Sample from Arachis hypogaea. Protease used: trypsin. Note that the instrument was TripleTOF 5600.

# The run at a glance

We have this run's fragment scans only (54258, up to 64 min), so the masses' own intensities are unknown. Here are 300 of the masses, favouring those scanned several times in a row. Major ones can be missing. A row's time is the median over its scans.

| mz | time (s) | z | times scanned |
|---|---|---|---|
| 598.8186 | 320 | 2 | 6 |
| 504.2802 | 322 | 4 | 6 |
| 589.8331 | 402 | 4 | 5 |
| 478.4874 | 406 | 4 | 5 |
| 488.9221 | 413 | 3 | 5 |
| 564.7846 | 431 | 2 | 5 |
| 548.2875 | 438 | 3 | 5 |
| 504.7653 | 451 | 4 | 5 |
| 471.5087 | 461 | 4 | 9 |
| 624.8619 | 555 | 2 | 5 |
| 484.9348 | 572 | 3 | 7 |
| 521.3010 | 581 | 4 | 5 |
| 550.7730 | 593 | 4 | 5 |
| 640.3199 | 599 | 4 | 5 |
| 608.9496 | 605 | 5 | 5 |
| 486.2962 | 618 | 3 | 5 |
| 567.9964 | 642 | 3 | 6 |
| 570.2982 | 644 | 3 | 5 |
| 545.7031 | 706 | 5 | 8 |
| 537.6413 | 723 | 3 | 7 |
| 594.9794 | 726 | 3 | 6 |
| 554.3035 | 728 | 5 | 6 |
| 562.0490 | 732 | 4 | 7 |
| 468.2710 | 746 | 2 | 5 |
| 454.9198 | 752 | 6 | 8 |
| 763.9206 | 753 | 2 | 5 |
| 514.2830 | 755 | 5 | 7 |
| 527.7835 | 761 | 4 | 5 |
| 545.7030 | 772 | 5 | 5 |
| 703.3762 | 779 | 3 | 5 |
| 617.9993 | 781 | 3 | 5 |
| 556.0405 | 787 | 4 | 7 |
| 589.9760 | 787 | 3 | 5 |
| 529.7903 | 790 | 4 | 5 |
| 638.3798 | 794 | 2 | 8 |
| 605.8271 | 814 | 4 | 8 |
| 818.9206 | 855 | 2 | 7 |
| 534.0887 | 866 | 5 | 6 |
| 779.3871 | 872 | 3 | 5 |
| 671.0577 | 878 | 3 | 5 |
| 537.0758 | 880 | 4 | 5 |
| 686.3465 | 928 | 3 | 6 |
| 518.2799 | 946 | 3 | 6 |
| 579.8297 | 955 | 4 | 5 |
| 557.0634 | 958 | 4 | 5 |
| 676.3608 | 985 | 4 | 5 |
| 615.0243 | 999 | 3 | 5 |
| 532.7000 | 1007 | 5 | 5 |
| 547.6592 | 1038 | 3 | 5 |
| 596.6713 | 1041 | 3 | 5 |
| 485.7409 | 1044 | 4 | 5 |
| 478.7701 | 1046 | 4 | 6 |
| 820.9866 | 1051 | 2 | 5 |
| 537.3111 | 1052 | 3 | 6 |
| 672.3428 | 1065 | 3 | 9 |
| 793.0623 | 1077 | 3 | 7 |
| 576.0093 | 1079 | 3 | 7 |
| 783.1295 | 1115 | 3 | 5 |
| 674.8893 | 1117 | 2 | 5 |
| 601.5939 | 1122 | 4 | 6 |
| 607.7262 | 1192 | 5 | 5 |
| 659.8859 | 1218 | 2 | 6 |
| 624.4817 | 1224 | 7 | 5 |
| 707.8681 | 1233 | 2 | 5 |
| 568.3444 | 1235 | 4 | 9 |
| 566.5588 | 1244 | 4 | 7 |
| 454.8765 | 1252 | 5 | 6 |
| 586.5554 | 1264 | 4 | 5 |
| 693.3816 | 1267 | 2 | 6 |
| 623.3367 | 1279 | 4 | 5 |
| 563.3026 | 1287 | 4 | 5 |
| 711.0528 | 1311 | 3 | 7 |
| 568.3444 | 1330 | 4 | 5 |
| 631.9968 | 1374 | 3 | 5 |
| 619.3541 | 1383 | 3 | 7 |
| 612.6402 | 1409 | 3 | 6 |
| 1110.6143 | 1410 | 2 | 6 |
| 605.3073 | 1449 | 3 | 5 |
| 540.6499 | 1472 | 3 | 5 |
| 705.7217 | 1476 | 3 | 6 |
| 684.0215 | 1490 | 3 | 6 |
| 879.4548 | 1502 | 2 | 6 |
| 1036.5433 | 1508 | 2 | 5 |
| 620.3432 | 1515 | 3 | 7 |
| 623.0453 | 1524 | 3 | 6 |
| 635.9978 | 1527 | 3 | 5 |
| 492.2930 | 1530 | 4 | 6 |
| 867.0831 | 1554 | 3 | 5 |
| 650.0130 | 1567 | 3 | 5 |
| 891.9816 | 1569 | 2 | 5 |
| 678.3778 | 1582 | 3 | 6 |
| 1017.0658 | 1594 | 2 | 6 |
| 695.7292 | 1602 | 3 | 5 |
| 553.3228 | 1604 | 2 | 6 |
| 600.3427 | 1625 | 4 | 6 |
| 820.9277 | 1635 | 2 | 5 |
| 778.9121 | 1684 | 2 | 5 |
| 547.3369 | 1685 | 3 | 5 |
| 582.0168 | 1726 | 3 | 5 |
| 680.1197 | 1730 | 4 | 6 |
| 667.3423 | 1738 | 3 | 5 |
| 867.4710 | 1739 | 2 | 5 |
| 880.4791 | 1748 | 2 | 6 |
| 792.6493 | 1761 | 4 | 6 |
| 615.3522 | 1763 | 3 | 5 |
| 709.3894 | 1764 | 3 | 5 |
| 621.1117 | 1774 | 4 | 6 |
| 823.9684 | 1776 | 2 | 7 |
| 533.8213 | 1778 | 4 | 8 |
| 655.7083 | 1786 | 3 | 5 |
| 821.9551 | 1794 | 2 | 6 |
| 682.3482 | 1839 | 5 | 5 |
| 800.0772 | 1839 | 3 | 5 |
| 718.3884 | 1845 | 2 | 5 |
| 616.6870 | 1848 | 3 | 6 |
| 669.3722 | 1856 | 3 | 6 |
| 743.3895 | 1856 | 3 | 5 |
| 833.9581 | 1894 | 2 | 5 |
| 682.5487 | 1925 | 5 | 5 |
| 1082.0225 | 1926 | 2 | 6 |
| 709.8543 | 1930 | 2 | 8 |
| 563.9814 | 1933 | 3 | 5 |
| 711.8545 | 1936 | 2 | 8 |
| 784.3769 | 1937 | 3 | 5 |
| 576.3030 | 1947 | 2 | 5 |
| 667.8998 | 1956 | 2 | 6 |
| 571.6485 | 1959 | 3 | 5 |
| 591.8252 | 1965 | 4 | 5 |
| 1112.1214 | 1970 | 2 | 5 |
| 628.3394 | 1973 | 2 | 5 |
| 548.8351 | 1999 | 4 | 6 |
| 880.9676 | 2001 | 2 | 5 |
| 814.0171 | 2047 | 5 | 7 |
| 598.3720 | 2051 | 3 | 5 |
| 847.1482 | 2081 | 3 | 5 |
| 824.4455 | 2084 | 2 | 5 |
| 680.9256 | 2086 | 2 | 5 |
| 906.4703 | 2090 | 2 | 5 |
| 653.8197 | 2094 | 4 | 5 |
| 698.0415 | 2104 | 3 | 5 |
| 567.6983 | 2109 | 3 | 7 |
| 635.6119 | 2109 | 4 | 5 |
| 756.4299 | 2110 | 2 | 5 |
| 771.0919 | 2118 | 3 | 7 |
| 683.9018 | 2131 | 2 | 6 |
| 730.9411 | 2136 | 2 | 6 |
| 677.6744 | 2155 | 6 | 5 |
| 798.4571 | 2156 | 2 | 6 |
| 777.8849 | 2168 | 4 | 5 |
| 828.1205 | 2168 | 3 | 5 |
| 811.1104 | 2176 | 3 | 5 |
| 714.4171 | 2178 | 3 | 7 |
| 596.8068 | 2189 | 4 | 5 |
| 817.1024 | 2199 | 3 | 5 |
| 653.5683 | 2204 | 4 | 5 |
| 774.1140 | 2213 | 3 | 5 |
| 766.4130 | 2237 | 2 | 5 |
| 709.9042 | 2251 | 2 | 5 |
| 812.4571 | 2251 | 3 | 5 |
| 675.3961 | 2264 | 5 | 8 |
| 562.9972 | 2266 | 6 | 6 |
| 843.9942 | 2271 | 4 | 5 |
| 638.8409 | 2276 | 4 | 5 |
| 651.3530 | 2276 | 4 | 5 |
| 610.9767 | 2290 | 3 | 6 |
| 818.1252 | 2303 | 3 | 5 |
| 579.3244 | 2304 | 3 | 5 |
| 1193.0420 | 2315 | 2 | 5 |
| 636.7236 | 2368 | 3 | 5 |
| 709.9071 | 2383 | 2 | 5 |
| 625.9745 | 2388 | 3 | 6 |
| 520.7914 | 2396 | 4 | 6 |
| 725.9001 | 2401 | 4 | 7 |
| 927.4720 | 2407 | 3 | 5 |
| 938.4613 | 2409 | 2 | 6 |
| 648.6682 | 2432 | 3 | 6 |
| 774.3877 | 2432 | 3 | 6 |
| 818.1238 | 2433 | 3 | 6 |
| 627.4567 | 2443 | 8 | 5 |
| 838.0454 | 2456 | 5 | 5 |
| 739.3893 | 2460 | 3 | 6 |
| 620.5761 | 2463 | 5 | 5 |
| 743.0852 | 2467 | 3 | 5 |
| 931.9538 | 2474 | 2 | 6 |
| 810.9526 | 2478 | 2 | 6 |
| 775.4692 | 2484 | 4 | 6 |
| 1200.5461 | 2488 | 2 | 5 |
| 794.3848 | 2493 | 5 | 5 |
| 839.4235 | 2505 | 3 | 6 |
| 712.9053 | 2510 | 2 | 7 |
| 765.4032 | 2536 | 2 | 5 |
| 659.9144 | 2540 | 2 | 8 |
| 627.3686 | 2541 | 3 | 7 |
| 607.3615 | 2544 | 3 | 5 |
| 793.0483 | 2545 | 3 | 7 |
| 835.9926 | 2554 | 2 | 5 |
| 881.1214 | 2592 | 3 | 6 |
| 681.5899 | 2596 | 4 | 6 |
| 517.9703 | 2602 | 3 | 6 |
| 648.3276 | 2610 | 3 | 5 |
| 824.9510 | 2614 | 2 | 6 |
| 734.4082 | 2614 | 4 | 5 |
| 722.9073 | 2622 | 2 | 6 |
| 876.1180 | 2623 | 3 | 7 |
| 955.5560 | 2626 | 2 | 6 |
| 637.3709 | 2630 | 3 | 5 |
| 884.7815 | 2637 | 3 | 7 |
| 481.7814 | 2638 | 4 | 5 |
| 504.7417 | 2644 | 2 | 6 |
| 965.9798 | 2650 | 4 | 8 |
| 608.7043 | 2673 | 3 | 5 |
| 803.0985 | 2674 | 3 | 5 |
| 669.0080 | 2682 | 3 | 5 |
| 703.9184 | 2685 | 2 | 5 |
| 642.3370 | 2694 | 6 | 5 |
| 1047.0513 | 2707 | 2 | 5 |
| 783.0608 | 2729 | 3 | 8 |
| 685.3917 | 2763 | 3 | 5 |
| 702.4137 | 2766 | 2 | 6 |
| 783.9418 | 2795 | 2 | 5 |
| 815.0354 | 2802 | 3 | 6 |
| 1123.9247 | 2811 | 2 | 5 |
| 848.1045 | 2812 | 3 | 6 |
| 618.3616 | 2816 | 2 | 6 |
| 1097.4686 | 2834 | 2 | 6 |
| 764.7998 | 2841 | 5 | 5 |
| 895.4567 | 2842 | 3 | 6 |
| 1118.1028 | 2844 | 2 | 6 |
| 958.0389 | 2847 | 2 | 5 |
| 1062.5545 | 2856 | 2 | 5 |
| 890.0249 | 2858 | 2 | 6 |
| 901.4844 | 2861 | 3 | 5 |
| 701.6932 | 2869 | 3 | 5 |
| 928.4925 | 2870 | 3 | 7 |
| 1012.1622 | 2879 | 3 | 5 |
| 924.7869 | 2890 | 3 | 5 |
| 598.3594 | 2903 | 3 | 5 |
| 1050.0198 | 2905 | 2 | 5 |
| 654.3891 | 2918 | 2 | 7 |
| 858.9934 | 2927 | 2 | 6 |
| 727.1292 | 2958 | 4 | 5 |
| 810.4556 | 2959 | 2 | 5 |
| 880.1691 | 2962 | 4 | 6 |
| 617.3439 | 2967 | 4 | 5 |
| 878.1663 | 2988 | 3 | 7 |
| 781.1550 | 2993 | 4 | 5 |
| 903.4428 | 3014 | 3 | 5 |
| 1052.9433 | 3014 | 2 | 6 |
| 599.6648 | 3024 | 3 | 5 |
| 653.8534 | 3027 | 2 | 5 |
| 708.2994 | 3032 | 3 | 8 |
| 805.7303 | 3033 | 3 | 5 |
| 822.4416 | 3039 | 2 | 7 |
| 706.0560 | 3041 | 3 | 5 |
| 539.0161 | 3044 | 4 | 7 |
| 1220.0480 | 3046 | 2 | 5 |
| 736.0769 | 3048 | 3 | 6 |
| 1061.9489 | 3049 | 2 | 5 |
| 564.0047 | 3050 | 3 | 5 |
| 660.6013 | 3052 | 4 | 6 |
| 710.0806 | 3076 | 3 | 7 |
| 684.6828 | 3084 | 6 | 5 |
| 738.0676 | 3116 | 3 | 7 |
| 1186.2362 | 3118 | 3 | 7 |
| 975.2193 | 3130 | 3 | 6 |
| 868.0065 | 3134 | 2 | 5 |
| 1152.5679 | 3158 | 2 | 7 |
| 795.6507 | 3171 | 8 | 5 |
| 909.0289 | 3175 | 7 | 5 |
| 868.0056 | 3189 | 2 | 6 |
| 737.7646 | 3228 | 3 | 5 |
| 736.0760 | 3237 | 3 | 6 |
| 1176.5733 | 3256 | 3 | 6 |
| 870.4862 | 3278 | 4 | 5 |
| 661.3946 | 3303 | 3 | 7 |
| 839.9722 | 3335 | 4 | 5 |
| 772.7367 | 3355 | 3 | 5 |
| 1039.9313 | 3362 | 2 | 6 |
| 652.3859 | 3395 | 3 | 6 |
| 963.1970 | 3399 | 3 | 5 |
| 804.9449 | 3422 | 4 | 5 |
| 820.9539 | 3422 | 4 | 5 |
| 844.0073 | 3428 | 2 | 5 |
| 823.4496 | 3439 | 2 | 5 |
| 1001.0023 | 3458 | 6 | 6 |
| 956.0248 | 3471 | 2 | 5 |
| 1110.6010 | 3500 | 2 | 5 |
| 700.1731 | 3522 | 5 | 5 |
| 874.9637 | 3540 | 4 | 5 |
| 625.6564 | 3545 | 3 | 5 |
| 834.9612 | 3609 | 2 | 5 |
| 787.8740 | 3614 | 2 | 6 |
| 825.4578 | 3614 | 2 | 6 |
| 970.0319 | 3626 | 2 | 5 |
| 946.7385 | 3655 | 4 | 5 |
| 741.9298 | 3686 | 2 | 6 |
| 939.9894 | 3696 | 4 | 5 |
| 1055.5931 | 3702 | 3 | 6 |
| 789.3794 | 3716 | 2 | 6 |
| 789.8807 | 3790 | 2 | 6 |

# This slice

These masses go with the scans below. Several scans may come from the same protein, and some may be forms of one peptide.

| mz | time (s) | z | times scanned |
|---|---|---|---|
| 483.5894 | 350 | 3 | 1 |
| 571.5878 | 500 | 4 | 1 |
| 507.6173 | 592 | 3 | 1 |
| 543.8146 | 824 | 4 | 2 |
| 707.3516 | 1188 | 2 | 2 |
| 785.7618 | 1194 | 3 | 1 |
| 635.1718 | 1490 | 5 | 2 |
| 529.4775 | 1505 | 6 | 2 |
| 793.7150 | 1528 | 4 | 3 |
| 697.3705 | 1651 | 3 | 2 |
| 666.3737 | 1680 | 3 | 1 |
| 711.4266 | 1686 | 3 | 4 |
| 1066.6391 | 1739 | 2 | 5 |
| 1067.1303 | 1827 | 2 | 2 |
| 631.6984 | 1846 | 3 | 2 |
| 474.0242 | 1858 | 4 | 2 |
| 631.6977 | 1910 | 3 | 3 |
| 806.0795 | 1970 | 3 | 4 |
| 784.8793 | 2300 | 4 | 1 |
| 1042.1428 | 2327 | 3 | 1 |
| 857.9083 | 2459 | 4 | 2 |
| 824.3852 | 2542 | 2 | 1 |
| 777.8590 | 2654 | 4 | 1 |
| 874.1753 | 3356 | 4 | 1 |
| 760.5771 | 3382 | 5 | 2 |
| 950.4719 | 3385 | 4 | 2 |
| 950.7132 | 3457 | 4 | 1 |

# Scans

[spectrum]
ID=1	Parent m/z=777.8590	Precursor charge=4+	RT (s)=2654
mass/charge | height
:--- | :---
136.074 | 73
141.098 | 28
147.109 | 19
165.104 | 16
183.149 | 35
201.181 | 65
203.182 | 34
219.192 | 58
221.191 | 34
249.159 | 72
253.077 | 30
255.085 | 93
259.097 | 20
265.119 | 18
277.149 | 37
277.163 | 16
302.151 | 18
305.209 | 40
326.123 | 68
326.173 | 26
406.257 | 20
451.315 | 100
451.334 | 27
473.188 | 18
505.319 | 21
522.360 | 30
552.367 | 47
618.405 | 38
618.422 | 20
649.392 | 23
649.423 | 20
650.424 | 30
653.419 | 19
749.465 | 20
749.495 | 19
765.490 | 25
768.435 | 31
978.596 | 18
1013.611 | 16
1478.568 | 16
Candidates, best first:
#1 LYFQTMDPDHEDNFDFDPLDTTK[iTRAQ8plex], 60%
Source protein: Catalase (Ahy_A08g037744, A0A445BRP0), if the peptide is right
Peak labels:
451.315	y_1
552.367	y_2
653.419	y_3
768.435	y_4
978.596	y_6
249.159	a_2
326.173	internal-DPL
136.074	imm(Y)

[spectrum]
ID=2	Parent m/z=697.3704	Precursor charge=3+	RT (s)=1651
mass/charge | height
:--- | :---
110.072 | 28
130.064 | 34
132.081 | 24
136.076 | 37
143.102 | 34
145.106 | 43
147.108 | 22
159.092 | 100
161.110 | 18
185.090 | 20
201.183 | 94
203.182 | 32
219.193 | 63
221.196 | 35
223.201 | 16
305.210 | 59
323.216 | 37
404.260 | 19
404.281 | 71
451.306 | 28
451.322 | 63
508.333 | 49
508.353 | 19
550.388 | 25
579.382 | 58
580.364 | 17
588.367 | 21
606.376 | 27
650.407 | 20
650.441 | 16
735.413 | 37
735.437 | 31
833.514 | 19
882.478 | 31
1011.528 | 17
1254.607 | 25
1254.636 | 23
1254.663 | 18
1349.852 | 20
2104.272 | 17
Candidates, best first:
#1 [iTRAQ8plex]-VTTEFEENWAAGK[iTRAQ8plex], 99%
Source protein: Matrin-type domain-containing protein (Ahy_A07g034067, A0A445CB76)
Peak labels:
451.322	y_1
508.333	y_2
579.382	y_3
650.407	y_4
404.281	b_1
606.376	b_3
735.413	b_4
882.478	b_5
1011.528	b_6
1254.607	b_8
588.367	b_3-18
159.092	imm(W)
305.210	whole tag

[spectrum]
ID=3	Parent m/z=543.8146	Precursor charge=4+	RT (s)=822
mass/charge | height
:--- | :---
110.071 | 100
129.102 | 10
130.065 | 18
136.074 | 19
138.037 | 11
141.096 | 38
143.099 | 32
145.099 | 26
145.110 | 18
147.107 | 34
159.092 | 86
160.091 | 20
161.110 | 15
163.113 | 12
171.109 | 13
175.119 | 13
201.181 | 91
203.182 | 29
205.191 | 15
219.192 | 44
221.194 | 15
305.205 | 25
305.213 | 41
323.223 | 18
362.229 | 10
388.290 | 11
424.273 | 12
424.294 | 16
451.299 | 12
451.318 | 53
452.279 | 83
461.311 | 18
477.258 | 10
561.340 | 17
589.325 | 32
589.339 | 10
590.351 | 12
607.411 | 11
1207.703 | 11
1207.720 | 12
Candidates, best first:
#1 [iTRAQ8plex]-FHWK[iTRAQ8plex]PTC[Carbamidomethyl]GVK[iTRAQ8plex], 99%
Source protein: Catalase (Ahy_A08g037744, A0A445BRP0)
Peak labels:
451.318	y_1
607.411	y_3
452.279	b_1
589.339	b_2
1207.720	b_4
561.340	a_2
110.071	imm(H)
159.092	imm(W)
305.213	whole tag

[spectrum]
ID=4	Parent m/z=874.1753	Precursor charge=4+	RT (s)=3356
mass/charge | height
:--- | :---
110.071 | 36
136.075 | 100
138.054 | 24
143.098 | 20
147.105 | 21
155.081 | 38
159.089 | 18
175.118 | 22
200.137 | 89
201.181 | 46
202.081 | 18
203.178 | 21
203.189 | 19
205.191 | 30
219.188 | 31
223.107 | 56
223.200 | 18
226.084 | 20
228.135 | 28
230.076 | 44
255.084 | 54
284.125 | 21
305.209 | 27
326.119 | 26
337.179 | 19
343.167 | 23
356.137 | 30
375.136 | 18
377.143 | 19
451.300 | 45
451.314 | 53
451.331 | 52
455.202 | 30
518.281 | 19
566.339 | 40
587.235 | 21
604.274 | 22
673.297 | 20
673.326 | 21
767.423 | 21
Candidates, best first:
#1 NIDNFFAENEMLAFSMHVVPGISYSNDK[iTRAQ8plex], 60%
Source protein: Catalase (Ahy_A08g037744, A0A445BRP0), if the peptide is right
Peak labels:
451.314	y_1
566.339	y_2
767.423	y_4
228.135	b_2
343.167	b_3
604.274	b_5
587.235	b_5-17
200.137	a_2
356.137	internal-SMH
375.136	internal-NEM
110.071	imm(H)
136.075	imm(Y)

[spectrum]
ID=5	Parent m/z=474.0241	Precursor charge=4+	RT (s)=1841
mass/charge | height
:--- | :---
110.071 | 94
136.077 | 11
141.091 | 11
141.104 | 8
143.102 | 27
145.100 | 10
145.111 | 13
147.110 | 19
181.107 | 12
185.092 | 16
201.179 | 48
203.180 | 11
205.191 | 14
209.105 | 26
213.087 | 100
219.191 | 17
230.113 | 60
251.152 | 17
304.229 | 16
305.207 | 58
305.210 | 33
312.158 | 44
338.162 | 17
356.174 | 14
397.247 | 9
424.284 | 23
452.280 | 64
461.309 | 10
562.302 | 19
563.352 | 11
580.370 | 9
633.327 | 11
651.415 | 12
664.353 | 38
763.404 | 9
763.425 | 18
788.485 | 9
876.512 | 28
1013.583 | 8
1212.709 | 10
Candidates, best first:
#1 [iTRAQ8plex]-FPDVIHAFK[iTRAQ8plex]PN, 99%
Source protein: Catalase (Ahy_A08g037744, A0A445BRP0)
Peak labels:
230.113	y_2
452.280	b_1
664.353	b_3
763.425	b_4
876.512	b_5
1013.583	b_6
213.087	y_2-17
1212.709	y_8-17
424.284	a_1
181.107	internal-HA-28
209.105	internal-HA
251.152	internal-IH
356.174	internal-HAF
580.370	internal-FK[iTRAQ8plex]
651.415	internal-AFK[iTRAQ8plex]
110.071	imm(H)
305.210	whole tag

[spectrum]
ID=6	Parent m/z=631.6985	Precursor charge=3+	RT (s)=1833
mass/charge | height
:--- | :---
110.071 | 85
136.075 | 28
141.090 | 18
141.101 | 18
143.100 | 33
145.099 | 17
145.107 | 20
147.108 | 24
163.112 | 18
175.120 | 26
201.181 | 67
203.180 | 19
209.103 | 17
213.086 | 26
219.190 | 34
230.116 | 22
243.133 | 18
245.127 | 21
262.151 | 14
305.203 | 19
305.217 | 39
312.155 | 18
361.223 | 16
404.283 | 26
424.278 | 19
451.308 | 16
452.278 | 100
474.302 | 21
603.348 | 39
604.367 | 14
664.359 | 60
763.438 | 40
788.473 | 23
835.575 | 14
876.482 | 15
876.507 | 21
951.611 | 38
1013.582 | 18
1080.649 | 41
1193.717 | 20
Same neutral mass as scan 5, at another charge and at about the same time. The peaks in common include scan 5's b_1, b_3, b_4, b_5, b_6 and y_2.
Candidates, best first:
#1 [iTRAQ8plex]-FPDVIHAFK[iTRAQ8plex]PN, 99%
Source protein: Catalase (Ahy_A08g037744, A0A445BRP0)
Peak labels:
230.116	y_2
452.278	b_1
664.359	b_3
763.438	b_4
876.507	b_5
1013.582	b_6
213.086	y_2-17
312.155	internal-PDV
788.473	internal-HAFK[iTRAQ8plex]
110.071	imm(H)

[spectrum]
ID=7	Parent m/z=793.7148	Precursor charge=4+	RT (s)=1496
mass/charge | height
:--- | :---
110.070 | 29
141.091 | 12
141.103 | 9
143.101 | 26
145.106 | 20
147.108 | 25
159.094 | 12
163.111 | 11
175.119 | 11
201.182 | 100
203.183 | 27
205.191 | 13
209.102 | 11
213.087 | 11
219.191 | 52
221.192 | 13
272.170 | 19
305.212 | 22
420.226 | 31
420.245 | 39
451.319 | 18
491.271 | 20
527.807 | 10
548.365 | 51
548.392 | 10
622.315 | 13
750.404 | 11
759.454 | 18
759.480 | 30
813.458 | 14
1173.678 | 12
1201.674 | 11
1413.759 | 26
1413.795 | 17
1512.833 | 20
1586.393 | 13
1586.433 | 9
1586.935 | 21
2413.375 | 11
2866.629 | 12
Candidates, best first:
#1 [iTRAQ8plex]-DAMK[iTRAQ8plex]FPDVIHAFK[iTRAQ8plex]PNPK[iTRAQ8plex], 99%
Source protein: Catalase (Ahy_A08g037744, A0A445BRP0)
Peak labels:
451.319	y_1
548.365	y_2
759.454	y_4
420.245	b_1
491.271	b_2
622.315	b_3
527.807	b_4^2
1201.674	b_5
1413.759	b_7
1512.833	b_8
813.458	b_9^2
2413.375	b_13
1173.678	a_5
110.070	imm(H)
305.212	whole tag

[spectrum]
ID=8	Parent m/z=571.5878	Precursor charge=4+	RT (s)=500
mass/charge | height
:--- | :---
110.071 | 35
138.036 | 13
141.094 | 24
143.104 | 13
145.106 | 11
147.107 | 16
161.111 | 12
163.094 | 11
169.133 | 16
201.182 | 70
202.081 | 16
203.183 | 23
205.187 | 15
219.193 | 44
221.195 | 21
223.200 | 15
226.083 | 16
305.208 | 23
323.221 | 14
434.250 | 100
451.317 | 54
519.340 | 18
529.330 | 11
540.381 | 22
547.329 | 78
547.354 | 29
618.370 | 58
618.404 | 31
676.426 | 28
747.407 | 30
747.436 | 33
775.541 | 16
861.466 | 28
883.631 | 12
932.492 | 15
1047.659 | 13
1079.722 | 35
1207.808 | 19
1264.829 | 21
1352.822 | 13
Candidates, best first:
#1 [iTRAQ8plex]-ELAENASGGAPVK[iTRAQ8plex]K[iTRAQ8plex], 99%
Source protein: UBC core domain-containing protein (Ahy_B05g079433, A0A444Z9T6)
Peak labels:
451.317	y_1
883.631	y_2
1079.722	y_4
540.381	y_4^2
1207.808	y_6
1264.829	y_7
676.426	y_8^2
434.250	b_1
547.329	b_2
618.370	b_3
747.407	b_4
861.466	b_5
932.492	b_6
529.330	b_2-18
519.340	a_2
202.081	internal-SGG

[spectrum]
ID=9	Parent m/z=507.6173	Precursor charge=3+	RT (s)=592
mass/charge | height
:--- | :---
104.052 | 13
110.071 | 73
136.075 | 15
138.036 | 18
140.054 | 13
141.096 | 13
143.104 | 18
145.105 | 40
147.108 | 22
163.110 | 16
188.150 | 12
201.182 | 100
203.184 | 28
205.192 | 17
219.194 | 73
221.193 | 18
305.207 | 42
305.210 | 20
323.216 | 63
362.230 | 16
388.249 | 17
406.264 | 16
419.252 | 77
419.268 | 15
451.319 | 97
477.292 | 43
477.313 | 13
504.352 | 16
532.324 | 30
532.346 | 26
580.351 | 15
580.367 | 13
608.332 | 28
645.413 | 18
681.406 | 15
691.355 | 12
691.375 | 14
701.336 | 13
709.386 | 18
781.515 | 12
Candidates, best first:
#1 [iTRAQ8plex]-TAMTMTEK[iTRAQ8plex], 90%
Source protein: Aconitase/3-isopropylmalate dehydratase large subunit alpha/beta/alpha domain-containing protein (Ahy_A08g041269, A0A445C252)
Peak labels:
451.319	y_1
580.367	y_2
681.406	y_3
406.264	b_1
477.292	b_2
608.332	b_3
709.386	b_4
691.375	b_4-18
580.351	a_3
104.052	imm(M)
305.210	whole tag

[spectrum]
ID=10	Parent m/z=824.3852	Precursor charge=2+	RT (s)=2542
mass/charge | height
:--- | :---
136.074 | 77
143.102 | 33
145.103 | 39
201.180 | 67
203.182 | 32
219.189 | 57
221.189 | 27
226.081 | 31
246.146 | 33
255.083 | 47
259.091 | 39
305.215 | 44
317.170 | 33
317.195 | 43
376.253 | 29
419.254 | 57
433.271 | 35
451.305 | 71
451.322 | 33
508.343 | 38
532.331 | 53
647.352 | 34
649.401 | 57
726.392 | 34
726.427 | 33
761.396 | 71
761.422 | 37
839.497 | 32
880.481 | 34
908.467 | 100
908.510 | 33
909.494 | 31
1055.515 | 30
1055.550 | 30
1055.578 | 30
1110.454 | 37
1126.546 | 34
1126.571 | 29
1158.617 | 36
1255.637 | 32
Candidates, best first:
#1 [iTRAQ8plex]-NIDNFFAENEM, 99%
Source protein: Catalase (Ahy_A08g037744, A0A445BRP0)
Peak labels:
419.254	b_1
532.331	b_2
761.422	b_4
908.467	b_5
1055.550	b_6
1126.571	b_7
1255.637	b_8
880.481	a_5

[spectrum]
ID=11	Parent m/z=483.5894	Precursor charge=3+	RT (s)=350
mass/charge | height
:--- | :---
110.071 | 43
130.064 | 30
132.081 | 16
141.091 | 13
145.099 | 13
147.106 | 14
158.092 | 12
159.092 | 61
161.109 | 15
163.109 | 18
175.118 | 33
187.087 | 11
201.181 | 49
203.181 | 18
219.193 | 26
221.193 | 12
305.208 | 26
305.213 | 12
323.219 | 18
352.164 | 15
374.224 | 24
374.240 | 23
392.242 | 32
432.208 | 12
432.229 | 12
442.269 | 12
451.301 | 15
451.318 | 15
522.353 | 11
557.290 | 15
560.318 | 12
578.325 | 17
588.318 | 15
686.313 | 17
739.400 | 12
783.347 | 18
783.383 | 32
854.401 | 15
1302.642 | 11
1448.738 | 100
Candidates, best first:
#1 [iTRAQ8plex]-SWAPDRQER, 99%
Source protein: Catalase (Ahy_A08g037744, A0A445BRP0)
Peak labels:
175.118	y_1
588.318	y_4
392.242	b_1
578.325	b_2
158.092	y_1-17
686.313	y_5-17
783.383	y_6-17
854.401	y_7-17
560.318	b_2-18
159.092	imm(W)
305.213	whole tag

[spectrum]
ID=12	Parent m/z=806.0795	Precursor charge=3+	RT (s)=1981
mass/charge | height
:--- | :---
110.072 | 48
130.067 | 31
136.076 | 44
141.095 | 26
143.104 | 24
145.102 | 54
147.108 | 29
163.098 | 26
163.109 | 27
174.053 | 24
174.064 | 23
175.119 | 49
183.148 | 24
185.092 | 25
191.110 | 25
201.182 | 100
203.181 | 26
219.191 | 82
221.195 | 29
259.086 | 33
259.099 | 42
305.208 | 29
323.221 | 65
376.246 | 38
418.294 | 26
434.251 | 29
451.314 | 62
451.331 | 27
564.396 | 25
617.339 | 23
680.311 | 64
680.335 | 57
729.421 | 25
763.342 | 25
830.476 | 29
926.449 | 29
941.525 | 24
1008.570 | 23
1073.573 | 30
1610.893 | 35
Candidates, best first:
#1 [iTRAQ8plex]-EMDVFQSTTNQTLQAELR isolated at M+1, 80%
Source protein: DUF7725 domain-containing protein (Ahy_B10g103801, A0A444X467), if the peptide is right
Peak labels:
175.119	y_1
729.421	y_6
830.476	y_7
434.251	b_1
680.311	b_3
926.449	b_5
305.208	whole tag

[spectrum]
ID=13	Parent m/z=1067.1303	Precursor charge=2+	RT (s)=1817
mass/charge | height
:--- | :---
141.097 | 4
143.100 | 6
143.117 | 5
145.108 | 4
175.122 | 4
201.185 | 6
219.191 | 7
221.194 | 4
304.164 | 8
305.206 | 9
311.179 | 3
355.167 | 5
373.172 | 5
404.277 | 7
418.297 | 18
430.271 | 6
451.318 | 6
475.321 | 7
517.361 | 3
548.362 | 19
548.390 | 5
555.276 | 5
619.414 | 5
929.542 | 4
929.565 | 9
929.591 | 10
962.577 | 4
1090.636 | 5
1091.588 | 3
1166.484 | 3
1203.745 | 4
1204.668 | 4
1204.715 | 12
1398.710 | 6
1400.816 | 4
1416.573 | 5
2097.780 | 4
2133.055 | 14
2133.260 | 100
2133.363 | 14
Candidates, best first:
#1 [iTRAQ8plex]-LGPNYLQ[Deamidated]IPVNAPK[iTRAQ8plex], 60%
#2 [iTRAQ8plex]-LGPNYLQ[Deamidated]LPVNAPK[iTRAQ8plex], 30%
#3 [iTRAQ8plex]-LGPN[Deamidated]YLQLPVNAPK[iTRAQ8plex], 10%
Source protein: Catalase (Ahy_A08g037744, A0A445BRP0)
Peak labels for the first candidate:
451.318	y_1
548.362	y_2
619.414	y_3
929.565	y_6
418.297	b_1
475.321	b_2
962.577	b_6
1091.588	b_7
1204.668	b_8
1400.816	b_10
2133.260	parent

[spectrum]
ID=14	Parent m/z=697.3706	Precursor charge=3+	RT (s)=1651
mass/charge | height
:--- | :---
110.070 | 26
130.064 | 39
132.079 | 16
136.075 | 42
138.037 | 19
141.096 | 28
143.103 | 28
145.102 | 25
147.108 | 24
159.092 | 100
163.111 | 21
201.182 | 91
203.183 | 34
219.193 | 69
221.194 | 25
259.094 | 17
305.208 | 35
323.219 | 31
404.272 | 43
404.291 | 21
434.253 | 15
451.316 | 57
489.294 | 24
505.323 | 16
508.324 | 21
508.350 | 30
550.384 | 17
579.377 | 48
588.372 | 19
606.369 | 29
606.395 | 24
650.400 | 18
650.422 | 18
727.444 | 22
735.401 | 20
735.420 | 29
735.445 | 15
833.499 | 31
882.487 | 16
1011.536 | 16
Same precursor as scan 2 and at about the same time. Shared peaks include scan 2's b_3, b_4, b_5, b_6, y_1, y_3 and y_4.
Candidates, best first:
#1 [iTRAQ8plex]-VTTEFEENWAAGK[iTRAQ8plex], 99%
Source protein: Matrin-type domain-containing protein (Ahy_A07g034067, A0A445CB76)
Peak labels:
451.316	y_1
579.377	y_3
650.422	y_4
505.323	b_2
606.369	b_3
735.420	b_4
882.487	b_5
1011.536	b_6
588.372	b_3-18
159.092	imm(W)

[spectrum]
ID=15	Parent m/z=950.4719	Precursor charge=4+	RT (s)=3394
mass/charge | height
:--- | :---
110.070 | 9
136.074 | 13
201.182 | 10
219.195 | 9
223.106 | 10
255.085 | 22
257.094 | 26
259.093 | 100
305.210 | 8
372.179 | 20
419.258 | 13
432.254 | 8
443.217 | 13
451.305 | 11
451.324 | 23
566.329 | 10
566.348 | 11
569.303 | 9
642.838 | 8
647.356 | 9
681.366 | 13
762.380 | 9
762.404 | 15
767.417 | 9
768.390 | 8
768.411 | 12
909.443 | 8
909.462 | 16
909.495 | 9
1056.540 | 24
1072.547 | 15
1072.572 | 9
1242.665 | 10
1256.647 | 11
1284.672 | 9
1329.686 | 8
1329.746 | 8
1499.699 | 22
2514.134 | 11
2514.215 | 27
Candidates, best first:
#1 [iTRAQ8plex]-NIDN[Deamidated]FFAENEMLAFSMHVVPGISYSNDK[iTRAQ8plex], 90%
Source protein: Catalase (Ahy_A08g037744, A0A445BRP0)
Peak labels:
451.324	y_1
566.348	y_2
767.417	y_4
1284.672	y_9
642.838	y_9^2
419.258	b_1
647.356	b_3
762.404	b_4
909.462	b_5
1056.540	b_6
1499.699	b_10
110.070	imm(H)
136.074	imm(Y)

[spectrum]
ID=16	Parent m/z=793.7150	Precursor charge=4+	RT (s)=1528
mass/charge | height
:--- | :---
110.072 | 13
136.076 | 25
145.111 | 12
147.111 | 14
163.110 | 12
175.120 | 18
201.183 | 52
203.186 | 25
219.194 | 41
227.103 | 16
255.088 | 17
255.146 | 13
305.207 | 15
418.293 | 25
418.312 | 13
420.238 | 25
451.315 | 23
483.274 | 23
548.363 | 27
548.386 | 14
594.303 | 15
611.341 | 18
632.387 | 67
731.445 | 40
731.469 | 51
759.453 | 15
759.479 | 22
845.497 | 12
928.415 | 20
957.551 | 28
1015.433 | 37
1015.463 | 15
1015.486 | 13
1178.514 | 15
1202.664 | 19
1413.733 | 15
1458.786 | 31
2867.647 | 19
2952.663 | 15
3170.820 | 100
Same precursor as scan 7. The peaks in common include that scan's b_1, y_1 and y_2.
Candidates, best first:
#1 [iTRAQ8plex]-DAMK[iTRAQ8plex]FPDVIHAFK[iTRAQ8plex]PNPK[iTRAQ8plex], 90%
Source protein: Catalase (Ahy_A08g037744, A0A445BRP0)
Peak labels:
451.315	y_1
548.363	y_2
759.479	y_4
420.238	b_1
110.072	imm(H)

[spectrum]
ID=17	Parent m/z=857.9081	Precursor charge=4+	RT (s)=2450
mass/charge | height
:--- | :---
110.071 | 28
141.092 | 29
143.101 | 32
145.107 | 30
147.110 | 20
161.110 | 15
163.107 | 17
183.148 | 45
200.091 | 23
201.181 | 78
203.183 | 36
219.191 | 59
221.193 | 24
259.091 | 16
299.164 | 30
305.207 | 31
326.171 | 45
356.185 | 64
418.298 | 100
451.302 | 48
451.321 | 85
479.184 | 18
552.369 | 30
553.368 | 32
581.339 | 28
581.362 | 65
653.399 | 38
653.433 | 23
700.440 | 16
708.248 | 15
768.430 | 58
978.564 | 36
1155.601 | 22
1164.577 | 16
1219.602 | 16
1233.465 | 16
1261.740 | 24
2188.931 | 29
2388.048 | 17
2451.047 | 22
Candidates, best first:
#1 [iTRAQ8plex]-LYFQTM[Oxidation]DPDHEDNFDFDPLDTTK[iTRAQ8plex], 90%
Source protein: Catalase (Ahy_A08g037744, A0A445BRP0)
Peak labels:
451.321	y_1
552.369	y_2
418.298	b_1
581.362	b_2
1219.602	b_7
2188.931	b_15
2451.047	b_17
1155.601	b_7-64
553.368	a_2
700.440	a_3
326.171	internal-DPL
110.071	imm(H)

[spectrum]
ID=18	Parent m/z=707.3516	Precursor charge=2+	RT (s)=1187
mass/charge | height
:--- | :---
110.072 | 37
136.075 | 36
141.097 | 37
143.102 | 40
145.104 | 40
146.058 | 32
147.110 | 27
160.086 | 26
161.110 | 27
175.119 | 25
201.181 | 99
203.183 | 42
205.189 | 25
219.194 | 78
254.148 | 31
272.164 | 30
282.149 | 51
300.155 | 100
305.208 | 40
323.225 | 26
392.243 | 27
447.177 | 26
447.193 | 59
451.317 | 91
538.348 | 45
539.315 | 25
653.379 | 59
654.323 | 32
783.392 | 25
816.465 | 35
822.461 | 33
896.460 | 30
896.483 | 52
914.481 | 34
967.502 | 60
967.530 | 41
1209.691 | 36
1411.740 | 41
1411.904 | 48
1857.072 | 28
Candidates, best first:
#1 [Acetyl]-GSLM[Oxidation]AGWDSK[iTRAQ8plex], 99%
Source protein: Uncharacterized protein (Ahy_B06g086129, A0A444YWT5)
Peak labels:
451.317	y_1
538.348	y_2
653.379	y_3
896.483	y_5
967.502	y_6
300.155	b_3
447.193	b_4
282.149	b_3-18
272.164	a_3

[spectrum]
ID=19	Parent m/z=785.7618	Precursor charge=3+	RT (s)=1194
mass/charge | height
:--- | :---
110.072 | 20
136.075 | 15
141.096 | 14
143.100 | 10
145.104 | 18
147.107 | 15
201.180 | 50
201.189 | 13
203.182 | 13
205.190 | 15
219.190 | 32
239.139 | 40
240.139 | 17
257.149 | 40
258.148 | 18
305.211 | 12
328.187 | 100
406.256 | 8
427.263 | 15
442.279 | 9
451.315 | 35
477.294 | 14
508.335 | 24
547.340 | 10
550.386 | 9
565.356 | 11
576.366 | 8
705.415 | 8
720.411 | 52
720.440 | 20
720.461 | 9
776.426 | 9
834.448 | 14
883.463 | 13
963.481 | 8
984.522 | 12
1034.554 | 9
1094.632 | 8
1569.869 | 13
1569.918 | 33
Candidates, best first:
#1 [iTRAQ8plex]-HMEGFGVHTYTLLNK[iTRAQ8plex], 90%
Source protein: Catalase (Ahy_A08g037744, A0A445BRP0)
Peak labels:
451.315	y_1
565.356	y_2
442.279	b_1
963.481	b_6
883.463	y_13-17^2
110.072	imm(H)
136.075	imm(Y)
305.211	whole tag

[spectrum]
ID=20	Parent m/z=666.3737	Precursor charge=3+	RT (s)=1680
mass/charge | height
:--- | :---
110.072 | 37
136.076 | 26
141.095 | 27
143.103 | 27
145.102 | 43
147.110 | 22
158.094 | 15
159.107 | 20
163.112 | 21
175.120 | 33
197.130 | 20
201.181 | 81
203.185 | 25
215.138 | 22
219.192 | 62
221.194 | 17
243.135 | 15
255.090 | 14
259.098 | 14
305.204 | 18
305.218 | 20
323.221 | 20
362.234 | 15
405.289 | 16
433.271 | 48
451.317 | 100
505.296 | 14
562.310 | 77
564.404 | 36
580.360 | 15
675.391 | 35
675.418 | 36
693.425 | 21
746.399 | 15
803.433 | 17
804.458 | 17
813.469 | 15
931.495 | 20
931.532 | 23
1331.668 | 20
Candidates, best first:
#1 [iTRAQ8plex]-QELQQMEIELK[iTRAQ8plex], 99%
Source protein: DUF7725 domain-containing protein (Ahy_B10g103801, A0A444X467)
Peak labels:
451.317	y_1
564.404	y_2
433.271	b_1
562.310	b_2
675.391	b_3
931.532	b_5

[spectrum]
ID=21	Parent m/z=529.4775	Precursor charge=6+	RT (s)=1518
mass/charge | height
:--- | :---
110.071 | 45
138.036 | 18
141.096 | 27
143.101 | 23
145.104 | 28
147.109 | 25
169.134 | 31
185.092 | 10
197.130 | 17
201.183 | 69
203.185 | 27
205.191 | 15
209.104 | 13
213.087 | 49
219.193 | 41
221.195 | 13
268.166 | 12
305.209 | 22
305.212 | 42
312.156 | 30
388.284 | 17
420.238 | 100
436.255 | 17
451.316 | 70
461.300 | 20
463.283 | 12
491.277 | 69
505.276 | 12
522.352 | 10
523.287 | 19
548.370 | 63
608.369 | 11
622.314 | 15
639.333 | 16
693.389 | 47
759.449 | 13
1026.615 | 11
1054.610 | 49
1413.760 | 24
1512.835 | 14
Same neutral mass as scan 7, at another charge and at about the same time. The peaks in common include scan 7's b_1, b_2, b_3, b_7, b_8, y_1 and y_2.
Candidates, best first:
#1 [iTRAQ8plex]-DAMK[iTRAQ8plex]FPDVIHAFK[iTRAQ8plex]PNPK[iTRAQ8plex], 99%
Source protein: Catalase (Ahy_A08g037744, A0A445BRP0)
Peak labels:
451.316	y_1
548.370	y_2
420.238	b_1
491.277	b_2
622.314	b_3
1054.610	b_4
1413.760	b_7
1512.835	b_8
463.283	a_2
1026.615	a_4
312.156	internal-PDV
110.071	imm(H)
305.212	whole tag

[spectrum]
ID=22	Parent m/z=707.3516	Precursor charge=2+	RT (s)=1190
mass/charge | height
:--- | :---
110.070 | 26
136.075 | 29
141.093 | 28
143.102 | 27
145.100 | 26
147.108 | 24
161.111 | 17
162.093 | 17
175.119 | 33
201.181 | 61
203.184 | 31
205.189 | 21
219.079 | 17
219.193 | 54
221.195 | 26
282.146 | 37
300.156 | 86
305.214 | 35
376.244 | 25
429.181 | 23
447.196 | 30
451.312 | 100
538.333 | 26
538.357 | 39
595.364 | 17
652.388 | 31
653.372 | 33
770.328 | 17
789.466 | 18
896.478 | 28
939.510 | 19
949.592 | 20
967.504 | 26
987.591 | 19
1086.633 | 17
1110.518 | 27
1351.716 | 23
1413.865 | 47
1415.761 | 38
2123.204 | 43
Same precursor as scan 18 and at about the same time. Recurring here: scan 18's b_3, b_4, y_1, y_2, y_3, y_5 and y_6.
Candidates, best first:
#1 [Acetyl]-GSLM[Oxidation]AGWDSK[iTRAQ8plex], 99%
Source protein: Uncharacterized protein (Ahy_B06g086129, A0A444YWT5)
Peak labels:
451.312	y_1
538.357	y_2
653.372	y_3
896.478	y_5
967.504	y_6
300.156	b_3
447.196	b_4
282.146	b_3-18
429.181	b_4-18
305.214	whole tag

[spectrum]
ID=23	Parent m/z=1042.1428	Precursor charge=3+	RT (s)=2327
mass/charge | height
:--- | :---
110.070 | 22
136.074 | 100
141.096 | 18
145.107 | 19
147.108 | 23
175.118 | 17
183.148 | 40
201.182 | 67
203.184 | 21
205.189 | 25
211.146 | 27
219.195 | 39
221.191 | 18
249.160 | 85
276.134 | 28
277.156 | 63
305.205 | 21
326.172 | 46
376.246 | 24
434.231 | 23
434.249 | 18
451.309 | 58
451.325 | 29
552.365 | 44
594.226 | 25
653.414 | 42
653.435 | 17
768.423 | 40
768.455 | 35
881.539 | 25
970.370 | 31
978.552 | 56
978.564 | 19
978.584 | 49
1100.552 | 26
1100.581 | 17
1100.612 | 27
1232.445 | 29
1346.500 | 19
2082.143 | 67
Candidates, best first:
#1 LYFQTM[Oxidation]DPDHEDNFDFDPLDTTK[iTRAQ8plex], 85%
Source protein: Catalase (Ahy_A08g037744, A0A445BRP0)
Peak labels:
451.325	y_1
552.365	y_2
653.414	y_3
768.455	y_4
881.539	y_5
978.584	y_6
277.156	b_2
249.160	a_2
326.172	internal-DPL
110.070	imm(H)
136.074	imm(Y)

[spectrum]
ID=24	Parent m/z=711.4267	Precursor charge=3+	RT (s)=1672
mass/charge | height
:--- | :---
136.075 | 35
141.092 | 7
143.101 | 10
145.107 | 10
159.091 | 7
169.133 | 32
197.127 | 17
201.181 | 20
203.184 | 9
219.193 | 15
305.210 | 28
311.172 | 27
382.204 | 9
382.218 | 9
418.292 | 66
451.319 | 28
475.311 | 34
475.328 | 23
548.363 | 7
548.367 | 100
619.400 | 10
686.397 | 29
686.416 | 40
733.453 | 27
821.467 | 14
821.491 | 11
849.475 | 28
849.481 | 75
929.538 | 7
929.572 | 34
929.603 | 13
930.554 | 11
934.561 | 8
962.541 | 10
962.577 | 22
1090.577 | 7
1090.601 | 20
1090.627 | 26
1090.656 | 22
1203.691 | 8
Candidates, best first:
#1 [iTRAQ8plex]-LGPNYLQIPVNAPK[iTRAQ8plex], 80%
#2 [iTRAQ8plex]-LGPNYLQLPVNAPK[iTRAQ8plex], 20%
These differ only by I and L, which have the same mass.
Source protein: Catalase (Ahy_A08g037744, A0A445BRP0)
Peak labels for the first candidate:
451.319	y_1
548.367	y_2
619.400	y_3
733.453	y_4
929.572	y_6
418.292	b_1
475.311	b_2
686.416	b_4
849.475	b_5
962.577	b_6
1090.627	b_7
1203.691	b_8
849.481	y_13-17^2
934.561	a_6
169.133	internal-PV-28
197.127	internal-PV
311.172	internal-PVN
136.075	imm(Y)
305.210	whole tag

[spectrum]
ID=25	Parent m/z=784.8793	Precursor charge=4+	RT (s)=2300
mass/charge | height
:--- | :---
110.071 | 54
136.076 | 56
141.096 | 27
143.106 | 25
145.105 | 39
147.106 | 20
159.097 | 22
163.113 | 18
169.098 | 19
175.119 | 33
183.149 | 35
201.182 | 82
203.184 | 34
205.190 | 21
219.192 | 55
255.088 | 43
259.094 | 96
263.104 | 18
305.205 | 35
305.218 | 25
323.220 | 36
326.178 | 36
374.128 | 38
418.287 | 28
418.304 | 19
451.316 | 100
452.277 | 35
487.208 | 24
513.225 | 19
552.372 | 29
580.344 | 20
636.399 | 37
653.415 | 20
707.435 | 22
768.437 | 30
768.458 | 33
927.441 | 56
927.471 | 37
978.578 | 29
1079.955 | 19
Relative to scan 23, this peptide measures about 12.08 Da heavier. Recurring here: that scan's y_1, y_2, y_3, y_4 and y_6.
Candidates, best first:
#1 [iTRAQ8plex]-FQTMDPDHEDNFDFDPLDTTK[iTRAQ8plex], 90%
Source protein: Catalase (Ahy_A08g037744, A0A445BRP0)
Peak labels:
451.316	y_1
552.372	y_2
653.415	y_3
768.437	y_4
978.578	y_6
452.277	b_1
580.344	b_2
927.441	b_5
1079.955	b_15^2
636.399	y_3-17
110.071	imm(H)

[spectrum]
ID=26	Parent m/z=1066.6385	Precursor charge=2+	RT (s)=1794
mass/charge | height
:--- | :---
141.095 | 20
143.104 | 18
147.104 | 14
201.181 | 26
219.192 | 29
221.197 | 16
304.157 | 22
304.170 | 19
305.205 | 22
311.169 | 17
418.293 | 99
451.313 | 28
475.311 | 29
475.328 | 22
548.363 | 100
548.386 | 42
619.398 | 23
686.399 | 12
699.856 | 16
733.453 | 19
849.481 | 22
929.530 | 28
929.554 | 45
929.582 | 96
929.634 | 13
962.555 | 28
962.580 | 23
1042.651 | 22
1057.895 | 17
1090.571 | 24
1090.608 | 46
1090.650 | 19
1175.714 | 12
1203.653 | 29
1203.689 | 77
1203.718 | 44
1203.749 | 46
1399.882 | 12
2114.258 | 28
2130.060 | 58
Candidates, best first:
#1 [iTRAQ8plex]-LGPNYLQIPVNAPK[iTRAQ8plex], 80%
#2 [iTRAQ8plex]-LGPNYLQLPVNAPK[iTRAQ8plex], 20%
These differ only by I and L, which have the same mass.
Source protein: Catalase (Ahy_A08g037744, A0A445BRP0)
Peak labels for the first candidate:
451.313	y_1
548.363	y_2
619.398	y_3
733.453	y_4
929.582	y_6
1042.651	y_7
418.293	b_1
475.311	b_2
686.399	b_4
849.481	b_5
962.555	b_6
1090.608	b_7
1203.718	b_8
311.169	internal-PVN

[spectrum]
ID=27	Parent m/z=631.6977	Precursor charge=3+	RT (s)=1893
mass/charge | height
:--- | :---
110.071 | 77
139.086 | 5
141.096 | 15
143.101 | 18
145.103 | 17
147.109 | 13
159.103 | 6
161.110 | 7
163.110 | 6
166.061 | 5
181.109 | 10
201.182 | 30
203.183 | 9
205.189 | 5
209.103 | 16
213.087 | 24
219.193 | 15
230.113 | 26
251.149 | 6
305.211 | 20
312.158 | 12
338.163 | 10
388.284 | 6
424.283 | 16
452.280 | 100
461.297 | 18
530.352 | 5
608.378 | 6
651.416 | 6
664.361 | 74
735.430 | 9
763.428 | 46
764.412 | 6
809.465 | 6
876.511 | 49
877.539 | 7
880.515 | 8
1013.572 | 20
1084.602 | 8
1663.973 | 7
Same precursor as scan 6. Shared peaks include scan 6's b_1, b_3, b_4, b_5, b_6 and y_2.
Candidates, best first:
#1 [iTRAQ8plex]-FPDVIHAFK[iTRAQ8plex]PN, 99%
Source protein: Catalase (Ahy_A08g037744, A0A445BRP0)
Peak labels:
230.113	y_2
880.515	y_5
452.280	b_1
664.361	b_3
763.428	b_4
876.511	b_5
1013.572	b_6
1084.602	b_7
1663.973	b_9
213.087	y_2-17
424.283	a_1
735.430	a_4
181.109	internal-HA-28
209.103	internal-HA
251.149	internal-IH
110.071	imm(H)
305.211	whole tag

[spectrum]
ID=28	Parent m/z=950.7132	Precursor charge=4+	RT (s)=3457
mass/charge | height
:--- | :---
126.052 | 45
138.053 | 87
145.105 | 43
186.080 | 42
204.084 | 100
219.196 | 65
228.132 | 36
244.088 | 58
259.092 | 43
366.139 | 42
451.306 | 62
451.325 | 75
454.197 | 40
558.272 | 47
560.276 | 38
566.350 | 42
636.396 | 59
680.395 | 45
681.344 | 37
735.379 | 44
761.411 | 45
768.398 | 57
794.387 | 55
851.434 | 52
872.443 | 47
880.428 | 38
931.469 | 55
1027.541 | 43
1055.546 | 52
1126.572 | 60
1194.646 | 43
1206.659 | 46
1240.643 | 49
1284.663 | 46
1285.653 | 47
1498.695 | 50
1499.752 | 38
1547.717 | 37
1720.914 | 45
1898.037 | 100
Candidates, best first:
#1 [iTRAQ8plex]-NIDNFFAENEMLAFSMHVVPGISYSN[Deamidated]DK[iTRAQ8plex] isolated at M+1, 45%
#2 [iTRAQ8plex]-NIDNFFAEN[Deamidated]EMLAFSMHVVPGISYSN[Deamidated]DK[iTRAQ8plex], 25%
The extra dalton could be deamidation or an isotope peak.
Source protein: Catalase (Ahy_A08g037744, A0A445BRP0), if the peptide is right
Peak labels for the first candidate:
451.325	y_1
566.350	y_2
768.398	y_4
931.469	y_5
1285.653	y_9
761.411	b_4
1055.546	b_6
1126.572	b_7
1498.695	b_10

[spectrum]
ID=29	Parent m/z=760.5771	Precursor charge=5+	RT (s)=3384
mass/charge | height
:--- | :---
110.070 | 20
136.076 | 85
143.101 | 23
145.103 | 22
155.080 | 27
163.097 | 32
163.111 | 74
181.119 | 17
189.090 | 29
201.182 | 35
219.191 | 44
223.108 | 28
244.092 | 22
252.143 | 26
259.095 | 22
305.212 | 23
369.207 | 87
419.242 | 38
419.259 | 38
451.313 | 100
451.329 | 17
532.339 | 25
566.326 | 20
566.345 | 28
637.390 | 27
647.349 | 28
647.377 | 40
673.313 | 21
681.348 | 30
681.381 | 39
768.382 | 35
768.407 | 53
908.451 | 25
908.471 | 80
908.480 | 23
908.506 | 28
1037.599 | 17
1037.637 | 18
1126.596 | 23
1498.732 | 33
Same neutral mass as scan 15, at another charge and at about the same time. A modification may sit on another residue here, which would move the fragments between the two sites. Recurring here: that scan's b_1, y_1 and y_2.
Candidates, best first:
#1 [iTRAQ8plex]-NIDNFFAENEMLAFSMHVVPGISYSN[Deamidated]DK[iTRAQ8plex], 90%
Source protein: Catalase (Ahy_A08g037744, A0A445BRP0)
Peak labels:
451.313	y_1
566.345	y_2
681.381	y_3
768.407	y_4
419.259	b_1
532.339	b_2
647.377	b_3
908.480	b_5
1126.596	b_7
1498.732	b_10
110.070	imm(H)
136.076	imm(Y)
305.212	whole tag

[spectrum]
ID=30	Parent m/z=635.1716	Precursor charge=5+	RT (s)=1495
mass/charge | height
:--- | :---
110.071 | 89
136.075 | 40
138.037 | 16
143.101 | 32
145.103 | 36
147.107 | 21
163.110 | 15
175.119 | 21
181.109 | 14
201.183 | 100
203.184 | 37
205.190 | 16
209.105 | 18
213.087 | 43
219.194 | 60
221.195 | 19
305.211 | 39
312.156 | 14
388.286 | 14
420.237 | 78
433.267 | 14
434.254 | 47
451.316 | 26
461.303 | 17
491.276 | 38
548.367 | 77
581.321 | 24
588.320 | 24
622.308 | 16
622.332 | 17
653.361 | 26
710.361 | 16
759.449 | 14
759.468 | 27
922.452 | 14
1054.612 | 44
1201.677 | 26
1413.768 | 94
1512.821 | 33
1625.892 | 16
The same neutral mass as scan 21, in a different charge state and at about the same time. Recurring here: scan 21's b_1, b_2, b_3, b_4, b_7, b_8, y_1 and y_2.
Candidates, best first:
#1 [iTRAQ8plex]-DAMK[iTRAQ8plex]FPDVIHAFK[iTRAQ8plex]PNPK[iTRAQ8plex], 99%
Source protein: Catalase (Ahy_A08g037744, A0A445BRP0)
Peak labels:
451.316	y_1
548.367	y_2
759.468	y_4
420.237	b_1
491.276	b_2
622.308	b_3
1054.612	b_4
1201.677	b_5
1413.768	b_7
1512.821	b_8
1625.892	b_9
588.320	b_10^3
213.087	internal-PD
312.156	internal-PDV
110.071	imm(H)
305.211	whole tag

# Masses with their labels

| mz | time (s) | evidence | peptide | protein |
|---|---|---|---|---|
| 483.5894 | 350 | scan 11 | [iTRAQ8plex]-SWAPDRQER | Catalase (A0A445BRP0) |
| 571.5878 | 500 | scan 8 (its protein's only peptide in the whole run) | [iTRAQ8plex]-ELAENASGGAPVK[iTRAQ8plex]K[iTRAQ8plex] | UBC core domain-containing protein (A0A444Z9T6) (rests on one peptide) |
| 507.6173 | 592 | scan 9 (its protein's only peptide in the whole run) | [iTRAQ8plex]-TAMTMTEK[iTRAQ8plex] | Aconitase/3-isopropylmalate dehydratase large subunit alpha/beta/alpha domain-containing protein (A0A445C252) (rests on one peptide) |
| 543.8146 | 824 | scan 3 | [iTRAQ8plex]-FHWK[iTRAQ8plex]PTC[Carbamidomethyl]GVK[iTRAQ8plex] | Catalase (A0A445BRP0) |
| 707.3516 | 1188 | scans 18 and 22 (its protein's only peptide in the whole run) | [Acetyl]-GSLM[Oxidation]AGWDSK[iTRAQ8plex] | Uncharacterized protein (A0A444YWT5) (rests on one peptide) |
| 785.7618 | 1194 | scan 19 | [iTRAQ8plex]-HMEGFGVHTYTLLNK[iTRAQ8plex] | Catalase (A0A445BRP0) |
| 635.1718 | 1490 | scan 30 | [iTRAQ8plex]-DAMK[iTRAQ8plex]FPDVIHAFK[iTRAQ8plex]PNPK[iTRAQ8plex] | Catalase (A0A445BRP0) |
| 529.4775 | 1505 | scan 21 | [iTRAQ8plex]-DAMK[iTRAQ8plex]FPDVIHAFK[iTRAQ8plex]PNPK[iTRAQ8plex] | Catalase (A0A445BRP0) |
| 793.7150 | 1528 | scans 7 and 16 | [iTRAQ8plex]-DAMK[iTRAQ8plex]FPDVIHAFK[iTRAQ8plex]PNPK[iTRAQ8plex] | Catalase (A0A445BRP0) |
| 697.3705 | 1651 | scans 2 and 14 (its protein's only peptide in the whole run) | [iTRAQ8plex]-VTTEFEENWAAGK[iTRAQ8plex] | Matrin-type domain-containing protein (A0A445CB76) (rests on one peptide) |
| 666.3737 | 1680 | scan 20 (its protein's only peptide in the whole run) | [iTRAQ8plex]-QELQQMEIELK[iTRAQ8plex] | DUF7725 domain-containing protein (A0A444X467) (rests on one peptide) |
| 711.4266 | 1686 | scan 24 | [iTRAQ8plex]-LGPNYLQIPVNAPK[iTRAQ8plex] (I or L uncertain) | Catalase (A0A445BRP0) |
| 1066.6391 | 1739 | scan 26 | [iTRAQ8plex]-LGPNYLQIPVNAPK[iTRAQ8plex] (I or L uncertain) | Catalase (A0A445BRP0) |
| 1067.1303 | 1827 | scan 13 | [iTRAQ8plex]-LGPNYLQ[Deamidated]IPVNAPK[iTRAQ8plex] (site uncertain) | Catalase (A0A445BRP0) |
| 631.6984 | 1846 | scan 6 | [iTRAQ8plex]-FPDVIHAFK[iTRAQ8plex]PN | Catalase (A0A445BRP0) |
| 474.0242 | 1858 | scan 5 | [iTRAQ8plex]-FPDVIHAFK[iTRAQ8plex]PN | Catalase (A0A445BRP0) |
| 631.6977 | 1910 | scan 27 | [iTRAQ8plex]-FPDVIHAFK[iTRAQ8plex]PN | Catalase (A0A445BRP0) |
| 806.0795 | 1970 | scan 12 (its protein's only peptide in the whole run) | [iTRAQ8plex]-EMDVFQSTTNQTLQAELR isolated at M+1 (uncertain) | DUF7725 domain-containing protein (A0A444X467), if the peptide is right (rests on one peptide) |
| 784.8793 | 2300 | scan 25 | [iTRAQ8plex]-FQTMDPDHEDNFDFDPLDTTK[iTRAQ8plex] | Catalase (A0A445BRP0) |
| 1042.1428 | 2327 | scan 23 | LYFQTM[Oxidation]DPDHEDNFDFDPLDTTK[iTRAQ8plex] | Catalase (A0A445BRP0) |
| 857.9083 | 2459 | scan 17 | [iTRAQ8plex]-LYFQTM[Oxidation]DPDHEDNFDFDPLDTTK[iTRAQ8plex] | Catalase (A0A445BRP0) |
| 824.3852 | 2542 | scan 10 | [iTRAQ8plex]-NIDNFFAENEM | Catalase (A0A445BRP0) |
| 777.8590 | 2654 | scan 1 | LYFQTMDPDHEDNFDFDPLDTTK[iTRAQ8plex] (uncertain) | Catalase (A0A445BRP0), if the peptide is right |
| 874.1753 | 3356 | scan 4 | NIDNFFAENEMLAFSMHVVPGISYSNDK[iTRAQ8plex] (uncertain) | Catalase (A0A445BRP0), if the peptide is right |
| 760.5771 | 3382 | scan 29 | [iTRAQ8plex]-NIDNFFAENEMLAFSMHVVPGISYSN[Deamidated]DK[iTRAQ8plex] | Catalase (A0A445BRP0) |
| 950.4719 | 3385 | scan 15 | [iTRAQ8plex]-NIDN[Deamidated]FFAENEMLAFSMHVVPGISYSNDK[iTRAQ8plex] | Catalase (A0A445BRP0) |
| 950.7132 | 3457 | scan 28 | [iTRAQ8plex]-NIDNFFAENEMLAFSMHVVPGISYSN[Deamidated]DK[iTRAQ8plex] isolated at M+1 (only a guess) | Catalase (A0A445BRP0), if the peptide is right |

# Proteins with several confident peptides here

- Scans 3, 5, 6, 7, 10, 11, 13, 15, 16, 17, 19, 21, 23, 24, 25, 26, 27, 29 and 30: 10 peptides of Catalase (Ahy_A08g037744, A0A445BRP0). These scans cover residues 147-163, 201-215, 224-233, 269-291, 311-338, 355-368 and 436-444 of its 491 residues. Scans 1, 4 and 28 may belong here too.